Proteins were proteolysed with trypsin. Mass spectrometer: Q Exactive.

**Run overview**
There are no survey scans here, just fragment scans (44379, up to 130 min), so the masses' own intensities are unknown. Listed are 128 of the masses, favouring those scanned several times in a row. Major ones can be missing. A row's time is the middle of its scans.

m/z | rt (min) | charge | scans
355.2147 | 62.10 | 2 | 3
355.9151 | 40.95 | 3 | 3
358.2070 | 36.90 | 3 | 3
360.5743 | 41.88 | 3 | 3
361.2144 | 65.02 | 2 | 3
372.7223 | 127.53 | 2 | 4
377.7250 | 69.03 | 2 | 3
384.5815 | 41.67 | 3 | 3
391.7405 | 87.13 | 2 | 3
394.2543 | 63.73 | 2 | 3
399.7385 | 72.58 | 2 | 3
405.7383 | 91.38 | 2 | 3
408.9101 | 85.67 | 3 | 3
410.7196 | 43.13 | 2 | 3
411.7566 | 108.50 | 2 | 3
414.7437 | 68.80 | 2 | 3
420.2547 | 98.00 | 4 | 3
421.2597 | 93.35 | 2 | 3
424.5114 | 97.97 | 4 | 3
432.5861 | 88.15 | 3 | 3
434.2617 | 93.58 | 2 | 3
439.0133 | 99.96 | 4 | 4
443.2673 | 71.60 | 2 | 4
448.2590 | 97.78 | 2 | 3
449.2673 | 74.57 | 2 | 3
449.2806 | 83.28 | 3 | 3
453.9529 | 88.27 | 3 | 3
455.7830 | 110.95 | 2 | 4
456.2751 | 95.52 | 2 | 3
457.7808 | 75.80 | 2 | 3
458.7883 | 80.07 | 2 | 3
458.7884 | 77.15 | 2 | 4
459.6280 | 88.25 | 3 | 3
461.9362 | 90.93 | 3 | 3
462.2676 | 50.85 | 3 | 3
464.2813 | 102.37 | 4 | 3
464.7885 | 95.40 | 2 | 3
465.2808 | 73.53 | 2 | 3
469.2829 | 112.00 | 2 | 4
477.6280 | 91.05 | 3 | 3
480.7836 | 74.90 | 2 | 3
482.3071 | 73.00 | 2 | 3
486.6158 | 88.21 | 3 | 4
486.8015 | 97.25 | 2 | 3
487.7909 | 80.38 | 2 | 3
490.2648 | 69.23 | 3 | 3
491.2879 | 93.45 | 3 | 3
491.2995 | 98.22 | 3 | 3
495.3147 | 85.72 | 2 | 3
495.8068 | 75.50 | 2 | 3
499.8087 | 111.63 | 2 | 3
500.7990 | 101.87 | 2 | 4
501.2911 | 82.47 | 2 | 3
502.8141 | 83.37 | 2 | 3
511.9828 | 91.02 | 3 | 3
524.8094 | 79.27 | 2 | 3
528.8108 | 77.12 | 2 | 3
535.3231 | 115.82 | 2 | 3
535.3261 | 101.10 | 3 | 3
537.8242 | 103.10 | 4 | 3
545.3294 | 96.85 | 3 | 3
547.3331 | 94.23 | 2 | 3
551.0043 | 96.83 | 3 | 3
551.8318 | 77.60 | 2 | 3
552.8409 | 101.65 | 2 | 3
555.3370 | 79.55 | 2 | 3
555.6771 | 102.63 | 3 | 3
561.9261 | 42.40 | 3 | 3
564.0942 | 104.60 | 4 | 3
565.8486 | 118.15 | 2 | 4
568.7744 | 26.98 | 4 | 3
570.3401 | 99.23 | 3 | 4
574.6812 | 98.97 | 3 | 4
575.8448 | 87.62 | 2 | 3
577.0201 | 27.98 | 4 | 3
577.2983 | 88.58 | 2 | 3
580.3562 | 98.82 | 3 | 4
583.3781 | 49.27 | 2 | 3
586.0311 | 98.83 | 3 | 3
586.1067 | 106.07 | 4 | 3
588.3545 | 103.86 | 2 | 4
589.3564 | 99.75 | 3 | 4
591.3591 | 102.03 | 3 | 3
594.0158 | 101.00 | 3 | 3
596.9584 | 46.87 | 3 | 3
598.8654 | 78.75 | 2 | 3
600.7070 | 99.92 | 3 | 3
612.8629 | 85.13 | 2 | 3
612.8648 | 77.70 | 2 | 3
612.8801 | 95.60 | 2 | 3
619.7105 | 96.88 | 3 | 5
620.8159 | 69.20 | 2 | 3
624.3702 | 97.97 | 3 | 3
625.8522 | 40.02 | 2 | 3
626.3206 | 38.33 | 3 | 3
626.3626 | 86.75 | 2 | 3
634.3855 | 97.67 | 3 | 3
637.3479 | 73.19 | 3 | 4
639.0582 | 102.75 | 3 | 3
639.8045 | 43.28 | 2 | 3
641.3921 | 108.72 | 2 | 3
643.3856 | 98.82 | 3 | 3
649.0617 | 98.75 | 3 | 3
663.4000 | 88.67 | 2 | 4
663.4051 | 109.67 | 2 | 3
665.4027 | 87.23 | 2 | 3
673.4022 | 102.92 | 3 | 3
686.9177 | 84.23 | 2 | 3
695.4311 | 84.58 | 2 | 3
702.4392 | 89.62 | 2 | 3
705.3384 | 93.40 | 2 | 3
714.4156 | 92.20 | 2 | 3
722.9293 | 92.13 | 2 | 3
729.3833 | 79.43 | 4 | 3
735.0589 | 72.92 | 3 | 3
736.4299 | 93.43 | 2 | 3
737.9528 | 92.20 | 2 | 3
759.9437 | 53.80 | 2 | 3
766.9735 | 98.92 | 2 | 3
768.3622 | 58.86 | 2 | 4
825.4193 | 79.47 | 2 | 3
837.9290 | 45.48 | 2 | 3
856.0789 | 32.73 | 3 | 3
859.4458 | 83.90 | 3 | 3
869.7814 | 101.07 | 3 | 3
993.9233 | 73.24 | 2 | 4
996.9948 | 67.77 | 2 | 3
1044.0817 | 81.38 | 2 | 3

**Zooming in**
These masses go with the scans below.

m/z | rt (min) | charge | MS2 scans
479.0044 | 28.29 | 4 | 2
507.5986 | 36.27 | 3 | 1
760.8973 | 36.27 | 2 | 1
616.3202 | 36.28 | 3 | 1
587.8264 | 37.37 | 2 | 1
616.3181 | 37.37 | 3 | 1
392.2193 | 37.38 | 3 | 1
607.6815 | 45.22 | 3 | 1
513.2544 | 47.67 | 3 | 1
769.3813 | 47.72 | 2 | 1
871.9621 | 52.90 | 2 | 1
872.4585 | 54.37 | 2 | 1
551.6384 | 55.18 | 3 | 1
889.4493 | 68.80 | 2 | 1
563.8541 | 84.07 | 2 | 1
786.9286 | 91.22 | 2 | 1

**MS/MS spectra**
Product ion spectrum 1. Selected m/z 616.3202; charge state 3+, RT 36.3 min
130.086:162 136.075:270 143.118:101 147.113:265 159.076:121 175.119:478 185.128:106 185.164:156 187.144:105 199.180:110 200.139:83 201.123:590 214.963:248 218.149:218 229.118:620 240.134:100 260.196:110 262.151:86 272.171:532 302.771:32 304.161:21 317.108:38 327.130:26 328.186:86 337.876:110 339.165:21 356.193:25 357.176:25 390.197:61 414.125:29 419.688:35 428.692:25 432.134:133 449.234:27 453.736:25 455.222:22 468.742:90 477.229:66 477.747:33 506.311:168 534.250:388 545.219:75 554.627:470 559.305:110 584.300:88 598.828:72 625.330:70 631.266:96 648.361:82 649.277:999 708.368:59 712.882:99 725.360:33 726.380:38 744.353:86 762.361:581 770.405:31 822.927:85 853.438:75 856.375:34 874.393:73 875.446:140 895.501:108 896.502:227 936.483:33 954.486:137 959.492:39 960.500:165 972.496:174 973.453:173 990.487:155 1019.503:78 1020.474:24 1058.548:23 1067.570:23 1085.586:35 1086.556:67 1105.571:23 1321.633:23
Ions assigned: 147.113 -> y1 +K, 218.149 -> y2 +A, 390.197 -> y4 +GD, 477.229 -> y5 +S, 534.250 -> y6 +G, 649.277 -> y7 +D, 762.361 -> y8 +I, 875.446 -> y9 +I, 229.118 -> b2 +VE, 328.186 -> b3 +V, 770.405 -> b7, 972.496 -> b9 +TT, 1085.586 -> b10 +I, 130.086 -> y1-NH3, 200.139 -> y2-H2O, 631.266 -> y7-H2O, 744.353 -> y8-H2O, 853.438 -> b8-H2O, 954.486 -> b9-H2O, 477.747 -> b9-H2O++, 1067.570 -> b10-H2O, 201.123 -> a2, 317.108 -> DGSG internal
Proposed sequence: VEVAKENTTIIDGSGDAK
Confidence: firm

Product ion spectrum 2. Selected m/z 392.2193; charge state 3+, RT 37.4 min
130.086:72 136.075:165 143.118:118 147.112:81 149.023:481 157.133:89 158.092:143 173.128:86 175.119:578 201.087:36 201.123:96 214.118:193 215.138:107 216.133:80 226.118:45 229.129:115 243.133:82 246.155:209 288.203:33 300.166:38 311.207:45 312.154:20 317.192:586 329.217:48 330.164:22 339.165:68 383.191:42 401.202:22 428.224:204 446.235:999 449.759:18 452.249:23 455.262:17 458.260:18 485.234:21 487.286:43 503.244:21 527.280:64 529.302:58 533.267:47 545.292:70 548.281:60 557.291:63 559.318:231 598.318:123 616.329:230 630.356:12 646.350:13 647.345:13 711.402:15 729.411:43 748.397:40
Ions assigned: 175.119 -> y1 +R, 246.155 -> y2 +A, 317.192 -> y3 +A, 446.235 -> y4 +E, 559.318 -> y5 +L, 630.356 -> y6 +A, 216.133 -> b2 +SK, 329.217 -> b3 +I, 458.260 -> b4 +E, 545.292 -> b5 +S, 616.329 -> b6 +A, 729.411 -> b7 +L, 158.092 -> y1-NH3, 229.129 -> y2-NH3, 300.166 -> y3-NH3, 428.224 -> y4-H2O, 311.207 -> b3-H2O, 527.280 -> b5-H2O, 598.318 -> b6-H2O, 711.402 -> b7-H2O, 201.087 -> EA internal, 215.138 -> IE-CO internal, 243.133 -> IE internal, 312.154 -> IES-H2O internal, 330.164 -> IES internal, 401.202 -> IESA internal
Proposed sequence: SKIESALEAAR
Confidence: firm

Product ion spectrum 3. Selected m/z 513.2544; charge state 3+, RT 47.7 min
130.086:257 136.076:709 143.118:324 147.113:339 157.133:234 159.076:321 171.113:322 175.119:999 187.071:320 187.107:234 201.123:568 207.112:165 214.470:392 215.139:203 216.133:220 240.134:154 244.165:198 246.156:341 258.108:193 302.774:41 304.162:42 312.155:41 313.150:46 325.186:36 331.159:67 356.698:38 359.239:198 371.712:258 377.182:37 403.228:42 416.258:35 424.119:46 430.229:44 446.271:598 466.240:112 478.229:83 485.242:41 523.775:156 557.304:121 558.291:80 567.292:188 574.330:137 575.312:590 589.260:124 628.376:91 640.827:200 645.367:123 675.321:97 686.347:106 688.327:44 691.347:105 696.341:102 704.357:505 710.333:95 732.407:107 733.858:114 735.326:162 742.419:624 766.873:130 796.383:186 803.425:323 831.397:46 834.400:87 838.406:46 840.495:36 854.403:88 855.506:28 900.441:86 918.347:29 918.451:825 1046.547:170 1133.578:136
Ions assigned: 175.119 -> y1 +R, 246.156 -> y2 +A, 359.239 -> y3 +L, 446.271 -> y4 +S, 575.312 -> y5 +E, 704.357 -> y6 +E, 803.425 -> y7 +V, 918.451 -> y8 +N(+0.98), 1046.547 -> y9 +K, 523.775 -> y9++, 1133.578 -> y10 +S, 567.292 -> y10++, 640.827 -> y11++ +F, 733.858 -> y13++ +GE, 258.108 -> b3 +AGE, 735.326 -> b7, 834.400 -> b8 +V, 557.304 -> y5-H2O, 558.291 -> y5-NH3, 686.347 -> y6-H2O, 900.441 -> y8-H2O, 696.341 -> y12-H2O++, 159.076 -> GE-CO internal, 187.071 -> GE internal, 201.123 -> SL internal, 216.133 -> SK internal, 313.150 -> SKN(+0.98)-H2O internal, 331.159 -> SKN(+0.98) internal, 430.229 -> SKN(+0.98)V internal, 478.229 -> FSKN(+0.98) internal
Proposed sequence: AGEFSKN(+0.98)VEESLAR
Confidence: firm

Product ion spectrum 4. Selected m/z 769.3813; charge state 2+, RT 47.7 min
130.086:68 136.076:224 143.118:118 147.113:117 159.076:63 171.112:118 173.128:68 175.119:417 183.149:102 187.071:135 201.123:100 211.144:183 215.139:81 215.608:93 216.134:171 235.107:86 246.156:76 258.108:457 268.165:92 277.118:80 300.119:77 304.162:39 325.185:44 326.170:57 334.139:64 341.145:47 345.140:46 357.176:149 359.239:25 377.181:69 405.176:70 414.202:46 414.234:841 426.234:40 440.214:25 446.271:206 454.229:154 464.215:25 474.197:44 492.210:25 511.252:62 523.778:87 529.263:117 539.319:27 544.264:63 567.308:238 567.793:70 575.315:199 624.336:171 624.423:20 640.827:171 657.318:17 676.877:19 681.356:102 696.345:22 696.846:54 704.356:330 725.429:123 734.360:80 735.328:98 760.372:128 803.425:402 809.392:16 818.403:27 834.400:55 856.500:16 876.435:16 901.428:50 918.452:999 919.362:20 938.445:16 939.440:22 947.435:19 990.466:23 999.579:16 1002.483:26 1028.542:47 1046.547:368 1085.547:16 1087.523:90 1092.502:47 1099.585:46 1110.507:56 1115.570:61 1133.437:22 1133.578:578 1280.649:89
The same neutral mass as scan 3, at another charge and at about the same time. Shared peaks include scan 3's y5, y6, y7, y8, y9, y9++, y10 and y11++.
Ions assigned: 175.119 -> y1 +R, 246.156 -> y2 +A, 359.239 -> y3 +L, 446.271 -> y4 +S, 575.315 -> y5 +E, 704.356 -> y6 +E, 803.425 -> y7 +V, 918.452 -> y8 +N(+0.98), 1046.547 -> y9 +K, 523.778 -> y9++, 1133.578 -> y10 +S, 1280.649 -> y11 +F, 640.827 -> y11++, 258.108 -> b3 +AGE, 405.176 -> b4 +F, 492.210 -> b5 +S, 735.328 -> b7 +KN(+0.98), 834.400 -> b8 +V, 901.428 -> y8-NH3, 1028.542 -> y9-H2O, 1115.570 -> y10-H2O, 696.345 -> y12-H2O++, 474.197 -> b5-H2O, 377.181 -> a4, 464.215 -> a5, 760.372 -> precursor-H2O++, 159.076 -> GE-CO internal, 173.128 -> SL-CO internal, 187.071 -> GE internal, 201.123 -> SL internal, 216.134 -> SK internal, 235.107 -> FS internal, 277.118 -> EF internal, 334.139 -> GEF internal
Proposed sequence: AGEFSKN(+0.98)VEESLAR
Confidence: firm

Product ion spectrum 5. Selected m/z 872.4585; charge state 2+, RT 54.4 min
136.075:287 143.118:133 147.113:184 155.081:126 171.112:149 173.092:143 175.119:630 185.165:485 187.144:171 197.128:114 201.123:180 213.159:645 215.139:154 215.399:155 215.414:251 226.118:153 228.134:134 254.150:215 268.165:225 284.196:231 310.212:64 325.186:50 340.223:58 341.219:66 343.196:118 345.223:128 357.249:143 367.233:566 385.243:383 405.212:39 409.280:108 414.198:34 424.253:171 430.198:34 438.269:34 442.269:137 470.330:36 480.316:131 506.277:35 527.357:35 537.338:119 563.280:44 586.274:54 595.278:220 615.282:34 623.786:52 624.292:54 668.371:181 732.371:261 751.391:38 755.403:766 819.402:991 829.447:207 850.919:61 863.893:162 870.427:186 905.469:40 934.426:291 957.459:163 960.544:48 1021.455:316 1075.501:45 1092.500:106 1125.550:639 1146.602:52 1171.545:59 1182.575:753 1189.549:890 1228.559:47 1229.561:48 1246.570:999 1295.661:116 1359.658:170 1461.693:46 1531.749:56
Ions assigned: 175.119 -> y1 +R, 506.277 -> y4 +M(+15.99)LA, 732.371 -> y6 +PE, 819.402 -> y7 +S, 934.426 -> y8 +N(+0.98), 1021.455 -> y9 +S, 1092.500 -> y10 +A, 1189.549 -> y11 +P, 595.278 -> y11++, 1246.570 -> y12 +G, 623.786 -> y12++, 1359.658 -> y13 +L, 1531.749 -> y15 +AT, 213.159 -> b2 +IV, 284.196 -> b3 +A, 385.243 -> b4 +T, 668.371 -> y6-CH4SO, 755.403 -> y7-CH4SO, 870.427 -> y8-CH4SO, 957.459 -> y9-CH4SO, 1125.550 -> y11-CH4SO, 1171.545 -> y11-H2O, 563.280 -> y11-CH4SO++, 586.274 -> y11-H2O++, 1182.575 -> y12-CH4SO, 1228.559 -> y12-H2O, 615.282 -> y12-NH3++, 1295.661 -> y13-CH4SO, 367.233 -> b4-H2O, 480.316 -> b5-H2O, 537.338 -> b6-H2O, 185.165 -> a2, 357.249 -> a4, 143.118 -> VA-CO internal, 155.081 -> GP internal, 171.112 -> VA internal, 173.092 -> AT internal, 187.144 -> TL-CO internal, 197.128 -> TL-H2O internal, 215.139 -> TL internal, 226.118 -> GPA internal, 268.165 -> LGP internal, 343.196 -> ATLG internal, 624.292 -> y12++ isotope, 1229.561 -> y12-H2O isotope
Proposed sequence: IVATLGPASN(+0.98)SPEM(+15.99)LAR
Confidence: good

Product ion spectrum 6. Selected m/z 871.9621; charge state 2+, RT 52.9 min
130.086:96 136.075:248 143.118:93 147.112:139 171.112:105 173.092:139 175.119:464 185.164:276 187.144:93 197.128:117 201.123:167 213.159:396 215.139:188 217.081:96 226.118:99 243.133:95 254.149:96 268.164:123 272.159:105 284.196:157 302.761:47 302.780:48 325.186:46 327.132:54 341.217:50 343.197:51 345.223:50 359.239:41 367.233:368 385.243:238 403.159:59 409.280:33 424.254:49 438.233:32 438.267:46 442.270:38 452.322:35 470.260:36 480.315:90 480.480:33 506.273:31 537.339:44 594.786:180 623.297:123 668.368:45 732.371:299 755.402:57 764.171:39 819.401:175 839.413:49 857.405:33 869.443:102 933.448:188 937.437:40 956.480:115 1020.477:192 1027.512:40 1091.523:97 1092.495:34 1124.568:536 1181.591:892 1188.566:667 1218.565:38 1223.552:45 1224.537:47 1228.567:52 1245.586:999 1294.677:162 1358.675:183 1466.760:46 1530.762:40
Relative to scan 5, this peptide measures about 0.99 Da lighter. Shared peaks include that scan's b2, b3, b4, y1, y4, y6 and y7. Shifted by that mass, divided by the ion's charge: that scan's y8 to 933.448, y9 to 1020.477, y10 to 1091.523, y11 to 1188.566, y11++ to 594.786.
Ions assigned: 175.119 -> y1 +R, 359.239 -> y3 +LA, 506.273 -> y4 +M(+15.99), 732.371 -> y6 +PE, 819.401 -> y7 +S, 933.448 -> y8 +N, 1020.477 -> y9 +S, 1091.523 -> y10 +A, 1188.566 -> y11 +P, 594.786 -> y11++, 1245.586 -> y12 +G, 623.297 -> y12++, 1358.675 -> y13 +L, 1530.762 -> y15 +AT, 213.159 -> b2 +IV, 284.196 -> b3 +A, 385.243 -> b4 +T, 668.368 -> y6-CH4SO, 755.402 -> y7-CH4SO, 869.443 -> y8-CH4SO, 956.480 -> y9-CH4SO, 1027.512 -> y10-CH4SO, 1124.568 -> y11-CH4SO, 1181.591 -> y12-CH4SO, 1228.567 -> y12-NH3, 1294.677 -> y13-CH4SO, 1466.760 -> y15-CH4SO, 367.233 -> b4-H2O, 480.315 -> b5-H2O, 537.339 -> b6-H2O, 185.164 -> a2, 143.118 -> VA-CO internal, 171.112 -> VA internal, 173.092 -> AT internal, 187.144 -> TL-CO internal, 197.128 -> TL-H2O internal, 215.139 -> TL internal, 226.118 -> GPA internal, 254.149 -> VAT-H2O internal, 268.164 -> LGP internal, 272.159 -> VAT internal, 343.197 -> ATLG internal
Proposed sequence: IVATLGPASNSPEM(+15.99)LAR
Confidence: firm

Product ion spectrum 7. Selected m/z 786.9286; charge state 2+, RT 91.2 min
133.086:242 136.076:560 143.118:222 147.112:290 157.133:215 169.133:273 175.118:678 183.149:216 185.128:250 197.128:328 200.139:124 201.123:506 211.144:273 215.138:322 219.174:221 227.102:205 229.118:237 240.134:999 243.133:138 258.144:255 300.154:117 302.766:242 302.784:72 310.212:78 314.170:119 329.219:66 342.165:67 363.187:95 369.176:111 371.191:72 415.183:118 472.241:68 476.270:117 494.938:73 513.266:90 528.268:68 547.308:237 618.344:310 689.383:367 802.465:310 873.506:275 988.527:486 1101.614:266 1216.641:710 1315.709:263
Ions assigned: 147.112 -> y1 +K, 363.187 -> y3 +ES, 476.270 -> y4 +L, 547.308 -> y5 +A, 618.344 -> y6 +A, 689.383 -> y7 +A, 802.465 -> y8 +L, 873.506 -> y9 +A, 988.527 -> y10 +D, 1101.614 -> y11 +I, 1216.641 -> y12 +D, 1315.709 -> y13 +V, 258.144 -> b3 +GTV, 472.241 -> b5 +VD, 240.134 -> b3-H2O, 157.133 -> AL-CO internal, 185.128 -> AL internal, 201.123 -> TV internal, 215.138 -> LE-CO internal, 229.118 -> DI internal, 243.133 -> LE internal, 300.154 -> IDA internal, 314.170 -> VVD internal, 371.191 -> DALA internal, 415.183 -> DIDA internal
Proposed sequence: GTVVDIDALAAALESK
Confidence: firm

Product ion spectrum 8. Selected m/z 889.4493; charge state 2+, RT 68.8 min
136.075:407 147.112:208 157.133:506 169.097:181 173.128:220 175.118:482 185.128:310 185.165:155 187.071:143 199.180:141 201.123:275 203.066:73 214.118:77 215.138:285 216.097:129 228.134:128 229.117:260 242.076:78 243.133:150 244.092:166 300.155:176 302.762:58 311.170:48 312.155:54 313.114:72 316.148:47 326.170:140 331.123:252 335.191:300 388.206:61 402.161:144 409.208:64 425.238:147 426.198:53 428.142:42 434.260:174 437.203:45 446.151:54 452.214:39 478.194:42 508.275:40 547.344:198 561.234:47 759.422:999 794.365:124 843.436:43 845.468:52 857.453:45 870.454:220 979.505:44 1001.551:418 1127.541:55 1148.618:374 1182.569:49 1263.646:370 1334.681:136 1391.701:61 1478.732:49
Ions assigned: 147.112 -> y1 +K, 335.191 -> y3 +ST, 434.260 -> y4 +V, 547.344 -> y5 +L, 759.422 -> y7 +PD, 1001.551 -> y9 +IE, 1148.618 -> y10 +F, 1263.646 -> y11 +D, 1334.681 -> y12 +A, 1391.701 -> y13 +G, 1478.732 -> y14 +S, 185.128 -> b2 +AI, 300.155 -> b3 +D, 870.454 -> y8-H2O, 426.198 -> b5-H2O, 157.133 -> a2, 187.071 -> AD internal, 201.123 -> ID-CO internal, 203.066 -> DS internal, 215.138 -> IE-CO internal, 216.097 -> SGA internal, 229.117 -> ID internal, 243.133 -> IE internal, 244.092 -> GAD internal, 316.148 -> IDS internal, 326.170 -> PDL internal, 331.123 -> DSGA internal, 425.238 -> PDLV internal
Proposed sequence: AIDSGADFIEPDLVSTK
Confidence: firm

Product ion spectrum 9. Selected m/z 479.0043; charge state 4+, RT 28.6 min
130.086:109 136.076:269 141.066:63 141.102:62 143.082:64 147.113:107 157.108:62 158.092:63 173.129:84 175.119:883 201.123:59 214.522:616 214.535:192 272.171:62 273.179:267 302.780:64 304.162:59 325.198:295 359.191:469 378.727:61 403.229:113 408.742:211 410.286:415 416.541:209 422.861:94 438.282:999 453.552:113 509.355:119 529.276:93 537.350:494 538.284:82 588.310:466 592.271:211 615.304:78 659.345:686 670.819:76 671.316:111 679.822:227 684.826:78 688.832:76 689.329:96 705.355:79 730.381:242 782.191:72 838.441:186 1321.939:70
Ions assigned: 175.119 -> y1 +R, 273.179 -> y4++ +TLR, 408.742 -> y6++ +RD, 538.284 -> y9++ +SGN(+0.98), 359.191 -> y9+++, 416.541 -> y11+++ +GD, 688.832 -> y12++ +E, 325.198 -> b3 +RPA, 438.282 -> b4 +L, 537.350 -> b5 +V, 838.441 -> b8 +EGD, 684.826 -> b13++, 157.108 -> y1-H2O, 158.092 -> y1-NH3, 529.276 -> y9-H2O++, 615.304 -> y11-H2O++, 679.822 -> y12-H2O++, 410.286 -> a4, 509.355 -> a5, 689.329 -> y12++ isotope
Proposed sequence: RPALVEGDSGN(+0.98)RDTLRR
Confidence: firm

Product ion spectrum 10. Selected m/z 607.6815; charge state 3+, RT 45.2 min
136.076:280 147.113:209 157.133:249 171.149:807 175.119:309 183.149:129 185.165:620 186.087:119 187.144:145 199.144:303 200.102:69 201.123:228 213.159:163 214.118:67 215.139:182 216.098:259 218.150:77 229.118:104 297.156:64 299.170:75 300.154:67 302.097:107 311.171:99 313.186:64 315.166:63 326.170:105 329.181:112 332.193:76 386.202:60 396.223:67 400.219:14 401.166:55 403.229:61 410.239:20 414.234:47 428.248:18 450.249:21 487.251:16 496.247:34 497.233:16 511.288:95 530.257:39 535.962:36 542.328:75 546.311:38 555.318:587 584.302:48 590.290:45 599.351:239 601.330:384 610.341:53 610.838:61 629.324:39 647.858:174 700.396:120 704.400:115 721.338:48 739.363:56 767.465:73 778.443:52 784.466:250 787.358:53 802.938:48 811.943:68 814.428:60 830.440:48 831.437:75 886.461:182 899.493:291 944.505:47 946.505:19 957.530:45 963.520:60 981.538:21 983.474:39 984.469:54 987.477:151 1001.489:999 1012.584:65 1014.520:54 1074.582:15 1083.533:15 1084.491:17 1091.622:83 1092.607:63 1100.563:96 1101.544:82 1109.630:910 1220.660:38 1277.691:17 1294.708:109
Ions assigned: 147.113 -> y1 +K, 218.150 -> y2 +A, 332.193 -> y3 +N, 542.328 -> y5 +PI, 599.351 -> y6 +G, 784.466 -> y8 +GK, 899.493 -> y9 +D, 450.249 -> y9++, 1012.584 -> y10 +I, 1109.630 -> y11 +P, 555.318 -> y11++, 1294.708 -> y13 +GQ, 647.858 -> y13++, 704.400 -> y14++ +L, 811.943 -> y16++ +NT, 199.144 -> b2 +VV, 313.186 -> b3 +N, 414.234 -> b4 +T, 201.123 -> y2-NH3, 315.166 -> y3-NH3, 428.248 -> y4-NH3, 1091.622 -> y11-H2O, 1092.607 -> y11-NH3, 546.311 -> y11-H2O++, 1220.660 -> y12-NH3, 610.341 -> y12-H2O++, 610.838 -> y12-NH3++, 1277.691 -> y13-NH3, 802.938 -> y16-H2O++, 396.223 -> b4-H2O, 171.149 -> a2, 186.087 -> GQ internal, 187.144 -> TL-CO internal, 214.118 -> VN internal, 215.139 -> TL internal, 216.098 -> NT internal, 229.118 -> ID internal, 299.170 -> LGQ internal, 311.171 -> NTL-H2O internal, 326.170 -> PID internal, 329.181 -> NTL internal, 386.202 -> NTLG internal, 400.219 -> TLGQ internal, 511.288 -> PIDGK internal
Proposed sequence: VVNTLGQPIDGKGPINAK
Confidence: firm

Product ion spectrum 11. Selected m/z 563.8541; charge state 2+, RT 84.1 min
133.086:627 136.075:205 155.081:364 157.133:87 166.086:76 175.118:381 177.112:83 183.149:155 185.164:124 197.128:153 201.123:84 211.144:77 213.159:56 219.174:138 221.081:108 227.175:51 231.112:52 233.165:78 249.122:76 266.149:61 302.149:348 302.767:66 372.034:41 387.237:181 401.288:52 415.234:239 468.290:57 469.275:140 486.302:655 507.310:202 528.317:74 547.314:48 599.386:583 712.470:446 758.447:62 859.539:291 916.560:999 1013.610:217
Ions assigned: 175.118 -> y1 +R, 486.302 -> y4 +PTI, 599.386 -> y5 +L, 712.470 -> y6 +I, 859.539 -> y7 +F, 916.560 -> y8 +G, 1013.610 -> y9 +P, 507.310 -> y9++, 211.144 -> b2 +IP, 415.234 -> b4 +GF, 528.317 -> b5 +I, 468.290 -> y4-H2O, 469.275 -> y4-NH3, 183.149 -> a2, 387.237 -> a4, 155.081 -> PG internal, 227.175 -> IL internal, 302.149 -> PGF internal
Proposed sequence: IPGFILPTIR
Confidence: firm

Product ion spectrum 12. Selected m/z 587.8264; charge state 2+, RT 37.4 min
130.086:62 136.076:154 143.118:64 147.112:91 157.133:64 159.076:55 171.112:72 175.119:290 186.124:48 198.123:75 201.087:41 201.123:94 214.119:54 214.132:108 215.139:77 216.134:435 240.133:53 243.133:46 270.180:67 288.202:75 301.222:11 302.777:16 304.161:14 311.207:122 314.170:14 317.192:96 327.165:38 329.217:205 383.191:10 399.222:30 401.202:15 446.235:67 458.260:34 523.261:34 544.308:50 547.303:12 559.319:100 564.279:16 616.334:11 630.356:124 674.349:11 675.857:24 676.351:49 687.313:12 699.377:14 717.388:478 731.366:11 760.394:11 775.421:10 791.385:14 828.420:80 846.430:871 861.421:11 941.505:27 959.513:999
Same neutral mass as scan 2, in a different charge state and at about the same time. Shared peaks include that scan's b3, b4, b6, y1, y3, y4, y5 and y6.
Ions assigned: 175.119 -> y1 +R, 317.192 -> y3 +AA, 446.235 -> y4 +E, 559.319 -> y5 +L, 630.356 -> y6 +A, 717.388 -> y7 +S, 846.430 -> y8 +E, 959.513 -> y9 +I, 544.308 -> y10++ +K, 216.134 -> b2 +SK, 329.217 -> b3 +I, 458.260 -> b4 +E, 616.334 -> b6 +SA, 699.377 -> y7-H2O, 828.420 -> y8-H2O, 941.505 -> y9-H2O, 198.123 -> b2-H2O, 311.207 -> b3-H2O, 301.222 -> a3, 159.076 -> SA internal, 201.087 -> EA internal, 215.139 -> IE-CO internal, 243.133 -> IE internal, 314.170 -> ALE internal, 401.202 -> IESA internal
Proposed sequence: SKIESALEAAR
Confidence: firm

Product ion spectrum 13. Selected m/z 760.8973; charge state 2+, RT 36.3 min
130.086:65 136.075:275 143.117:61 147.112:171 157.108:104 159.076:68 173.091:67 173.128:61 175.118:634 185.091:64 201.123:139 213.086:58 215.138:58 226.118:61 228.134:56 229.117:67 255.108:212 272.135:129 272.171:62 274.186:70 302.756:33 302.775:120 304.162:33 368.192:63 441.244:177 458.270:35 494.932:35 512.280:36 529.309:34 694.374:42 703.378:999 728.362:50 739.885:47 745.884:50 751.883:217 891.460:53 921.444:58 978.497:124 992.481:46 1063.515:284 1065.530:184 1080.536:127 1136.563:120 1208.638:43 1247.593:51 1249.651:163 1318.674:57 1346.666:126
Ions assigned: 175.118 -> y1 +R, 274.186 -> y2 +V, 458.270 -> y4 +PS, 529.309 -> y5 +A, 891.460 -> y9, 978.497 -> y10 +S, 1065.530 -> y11 +S, 1136.563 -> y12 +A, 1249.651 -> y13 +L, 703.378 -> y14++ +R, 272.135 -> b2 +DR, 921.444 -> b9, 992.481 -> b10 +A, 1063.515 -> b11 +A, 1247.593 -> b13 +PS, 1346.666 -> b14 +V, 157.108 -> y1-H2O, 441.244 -> y4-NH3, 512.280 -> y5-NH3, 694.374 -> y14-H2O++, 255.108 -> b2-NH3, 368.192 -> b3-NH3, 1318.674 -> a14, 751.883 -> precursor-H2O++, 159.076 -> AS internal, 185.091 -> PS internal, 136.075 -> immonium Y
Proposed sequence: DRLASSGYAAAPSVR
Confidence: firm

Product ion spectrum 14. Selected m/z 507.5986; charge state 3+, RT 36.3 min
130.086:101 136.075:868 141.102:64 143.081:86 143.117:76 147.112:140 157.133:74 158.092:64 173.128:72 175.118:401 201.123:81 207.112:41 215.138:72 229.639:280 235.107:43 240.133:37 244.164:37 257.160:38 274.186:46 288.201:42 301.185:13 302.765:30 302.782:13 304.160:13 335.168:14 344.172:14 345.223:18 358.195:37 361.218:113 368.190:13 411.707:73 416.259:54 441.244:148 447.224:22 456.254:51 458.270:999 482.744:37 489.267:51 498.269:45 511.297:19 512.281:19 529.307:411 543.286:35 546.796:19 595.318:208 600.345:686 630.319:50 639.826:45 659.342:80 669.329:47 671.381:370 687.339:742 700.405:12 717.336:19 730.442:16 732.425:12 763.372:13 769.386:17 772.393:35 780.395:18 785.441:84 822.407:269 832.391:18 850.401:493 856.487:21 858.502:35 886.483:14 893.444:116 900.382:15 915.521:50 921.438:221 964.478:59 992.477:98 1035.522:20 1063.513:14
The same neutral mass as scan 13, in a different charge state and at about the same time. Shared peaks include that scan's b9, b10, b11, y1, y2, y4 and y5.
Ions assigned: 175.118 -> y1 +R, 274.186 -> y2 +V, 361.218 -> y3 +S, 458.270 -> y4 +P, 229.639 -> y4++, 529.307 -> y5 +A, 600.345 -> y6 +A, 671.381 -> y7 +A, 456.254 -> b4, 543.286 -> b5 +S, 630.319 -> b6 +S, 687.339 -> b7 +G, 344.172 -> b7++, 850.401 -> b8 +Y, 921.438 -> b9 +A, 992.477 -> b10 +A, 1063.513 -> b11 +A, 158.092 -> y1-NH3, 257.160 -> y2-NH3, 441.244 -> y4-NH3, 511.297 -> y5-H2O, 512.281 -> y5-NH3, 368.190 -> b3-NH3, 669.329 -> b7-H2O, 335.168 -> b7-H2O++, 832.391 -> b8-H2O, 659.342 -> a7, 822.407 -> a8, 893.444 -> a9, 964.478 -> a10, 1035.522 -> a11, 143.081 -> AA internal, 207.112 -> YA-CO internal, 235.107 -> YA internal, 240.133 -> AAP internal, 136.075 -> immonium Y
Proposed sequence: DRLASSGYAAAPSVR
Confidence: firm

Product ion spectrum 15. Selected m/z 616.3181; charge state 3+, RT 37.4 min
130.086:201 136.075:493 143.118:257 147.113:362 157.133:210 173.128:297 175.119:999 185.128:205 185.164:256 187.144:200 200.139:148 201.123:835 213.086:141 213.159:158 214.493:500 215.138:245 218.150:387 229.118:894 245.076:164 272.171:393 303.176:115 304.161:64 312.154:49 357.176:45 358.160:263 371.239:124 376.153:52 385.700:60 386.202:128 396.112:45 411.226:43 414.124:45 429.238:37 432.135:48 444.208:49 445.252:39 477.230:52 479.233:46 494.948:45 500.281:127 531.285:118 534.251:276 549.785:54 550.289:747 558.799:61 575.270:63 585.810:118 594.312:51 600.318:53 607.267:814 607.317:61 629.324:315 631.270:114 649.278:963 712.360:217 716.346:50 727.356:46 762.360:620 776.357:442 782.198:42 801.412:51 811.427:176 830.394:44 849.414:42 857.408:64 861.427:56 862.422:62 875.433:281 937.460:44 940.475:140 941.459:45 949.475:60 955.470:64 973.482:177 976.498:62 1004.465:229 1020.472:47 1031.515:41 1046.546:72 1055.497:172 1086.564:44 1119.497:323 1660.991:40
The same precursor as scan 1. Shared peaks include scan 1's b2, y1, y2, y5, y6, y7 and y8.
Ions assigned: 147.113 -> y1 +K, 218.150 -> y2 +A, 477.230 -> y5 +SGD, 534.251 -> y6 +G, 649.278 -> y7 +D, 762.360 -> y8 +I, 976.498 -> y10 +TI, 229.118 -> b2 +VE, 130.086 -> y1-NH3, 200.139 -> y2-H2O, 631.270 -> y7-H2O, 716.346 -> y14-NH3++, 955.470 -> b9-NH3, 201.123 -> a2
Proposed sequence: VEVAKENTTIIDGSGDAK
Confidence: firm

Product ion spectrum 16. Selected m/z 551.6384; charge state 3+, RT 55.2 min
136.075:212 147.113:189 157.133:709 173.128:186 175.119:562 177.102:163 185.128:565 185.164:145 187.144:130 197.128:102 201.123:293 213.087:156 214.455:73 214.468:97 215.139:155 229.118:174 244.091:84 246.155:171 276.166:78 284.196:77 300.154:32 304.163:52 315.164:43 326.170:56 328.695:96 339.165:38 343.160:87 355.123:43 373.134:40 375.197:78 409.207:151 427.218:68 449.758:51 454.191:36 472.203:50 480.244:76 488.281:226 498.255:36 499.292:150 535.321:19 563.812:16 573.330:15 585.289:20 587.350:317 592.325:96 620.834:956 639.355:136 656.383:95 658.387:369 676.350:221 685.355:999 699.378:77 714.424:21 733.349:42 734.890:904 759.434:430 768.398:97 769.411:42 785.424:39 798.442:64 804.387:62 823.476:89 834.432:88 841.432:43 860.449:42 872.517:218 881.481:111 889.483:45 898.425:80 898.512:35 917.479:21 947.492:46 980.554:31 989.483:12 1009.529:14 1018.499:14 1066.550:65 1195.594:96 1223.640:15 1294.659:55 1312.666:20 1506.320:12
Ions assigned: 175.119 -> y1 +R, 656.383 -> y5, 328.695 -> y5++, 785.424 -> y6 +E, 898.512 -> y7 +I, 449.758 -> y7++, 499.292 -> y8++ +V, 563.812 -> y9++ +E, 592.325 -> y10++ +G, 620.834 -> y11++ +G, 685.355 -> y12++ +E, 734.890 -> y13++ +V, 185.128 -> b2 +AL, 284.196 -> b3 +V, 639.355 -> y5-NH3, 768.398 -> y6-NH3, 881.481 -> y7-NH3, 980.554 -> y8-NH3, 1223.640 -> y11-NH3, 676.350 -> y12-H2O++, 157.133 -> a2, 201.123 -> VE-CO internal, 229.118 -> VE internal, 244.091 -> EGG internal, 343.160 -> VEGG internal, 373.134 -> EGGE internal
Proposed sequence: ALVEGGEVIEPLRDR
Confidence: firm

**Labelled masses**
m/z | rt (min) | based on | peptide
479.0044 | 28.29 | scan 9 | RPALVEGDSGN(+0.98)RDTLRR
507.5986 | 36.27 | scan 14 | DRLASSGYAAAPSVR
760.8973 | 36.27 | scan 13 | DRLASSGYAAAPSVR
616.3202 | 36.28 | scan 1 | VEVAKENTTIIDGSGDAK
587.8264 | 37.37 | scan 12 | SKIESALEAAR
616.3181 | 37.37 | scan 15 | VEVAKENTTIIDGSGDAK
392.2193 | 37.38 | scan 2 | SKIESALEAAR
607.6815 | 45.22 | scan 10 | VVNTLGQPIDGKGPINAK
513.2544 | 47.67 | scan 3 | AGEFSKN(+0.98)VEESLAR
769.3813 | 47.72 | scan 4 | AGEFSKN(+0.98)VEESLAR
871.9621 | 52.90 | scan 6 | IVATLGPASNSPEM(+15.99)LAR
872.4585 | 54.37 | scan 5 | IVATLGPASN(+0.98)SPEM(+15.99)LAR
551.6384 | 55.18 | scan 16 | ALVEGGEVIEPLRDR
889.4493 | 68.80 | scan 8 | AIDSGADFIEPDLVSTK
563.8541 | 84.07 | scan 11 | IPGFILPTIR
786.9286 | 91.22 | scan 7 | GTVVDIDALAAALESK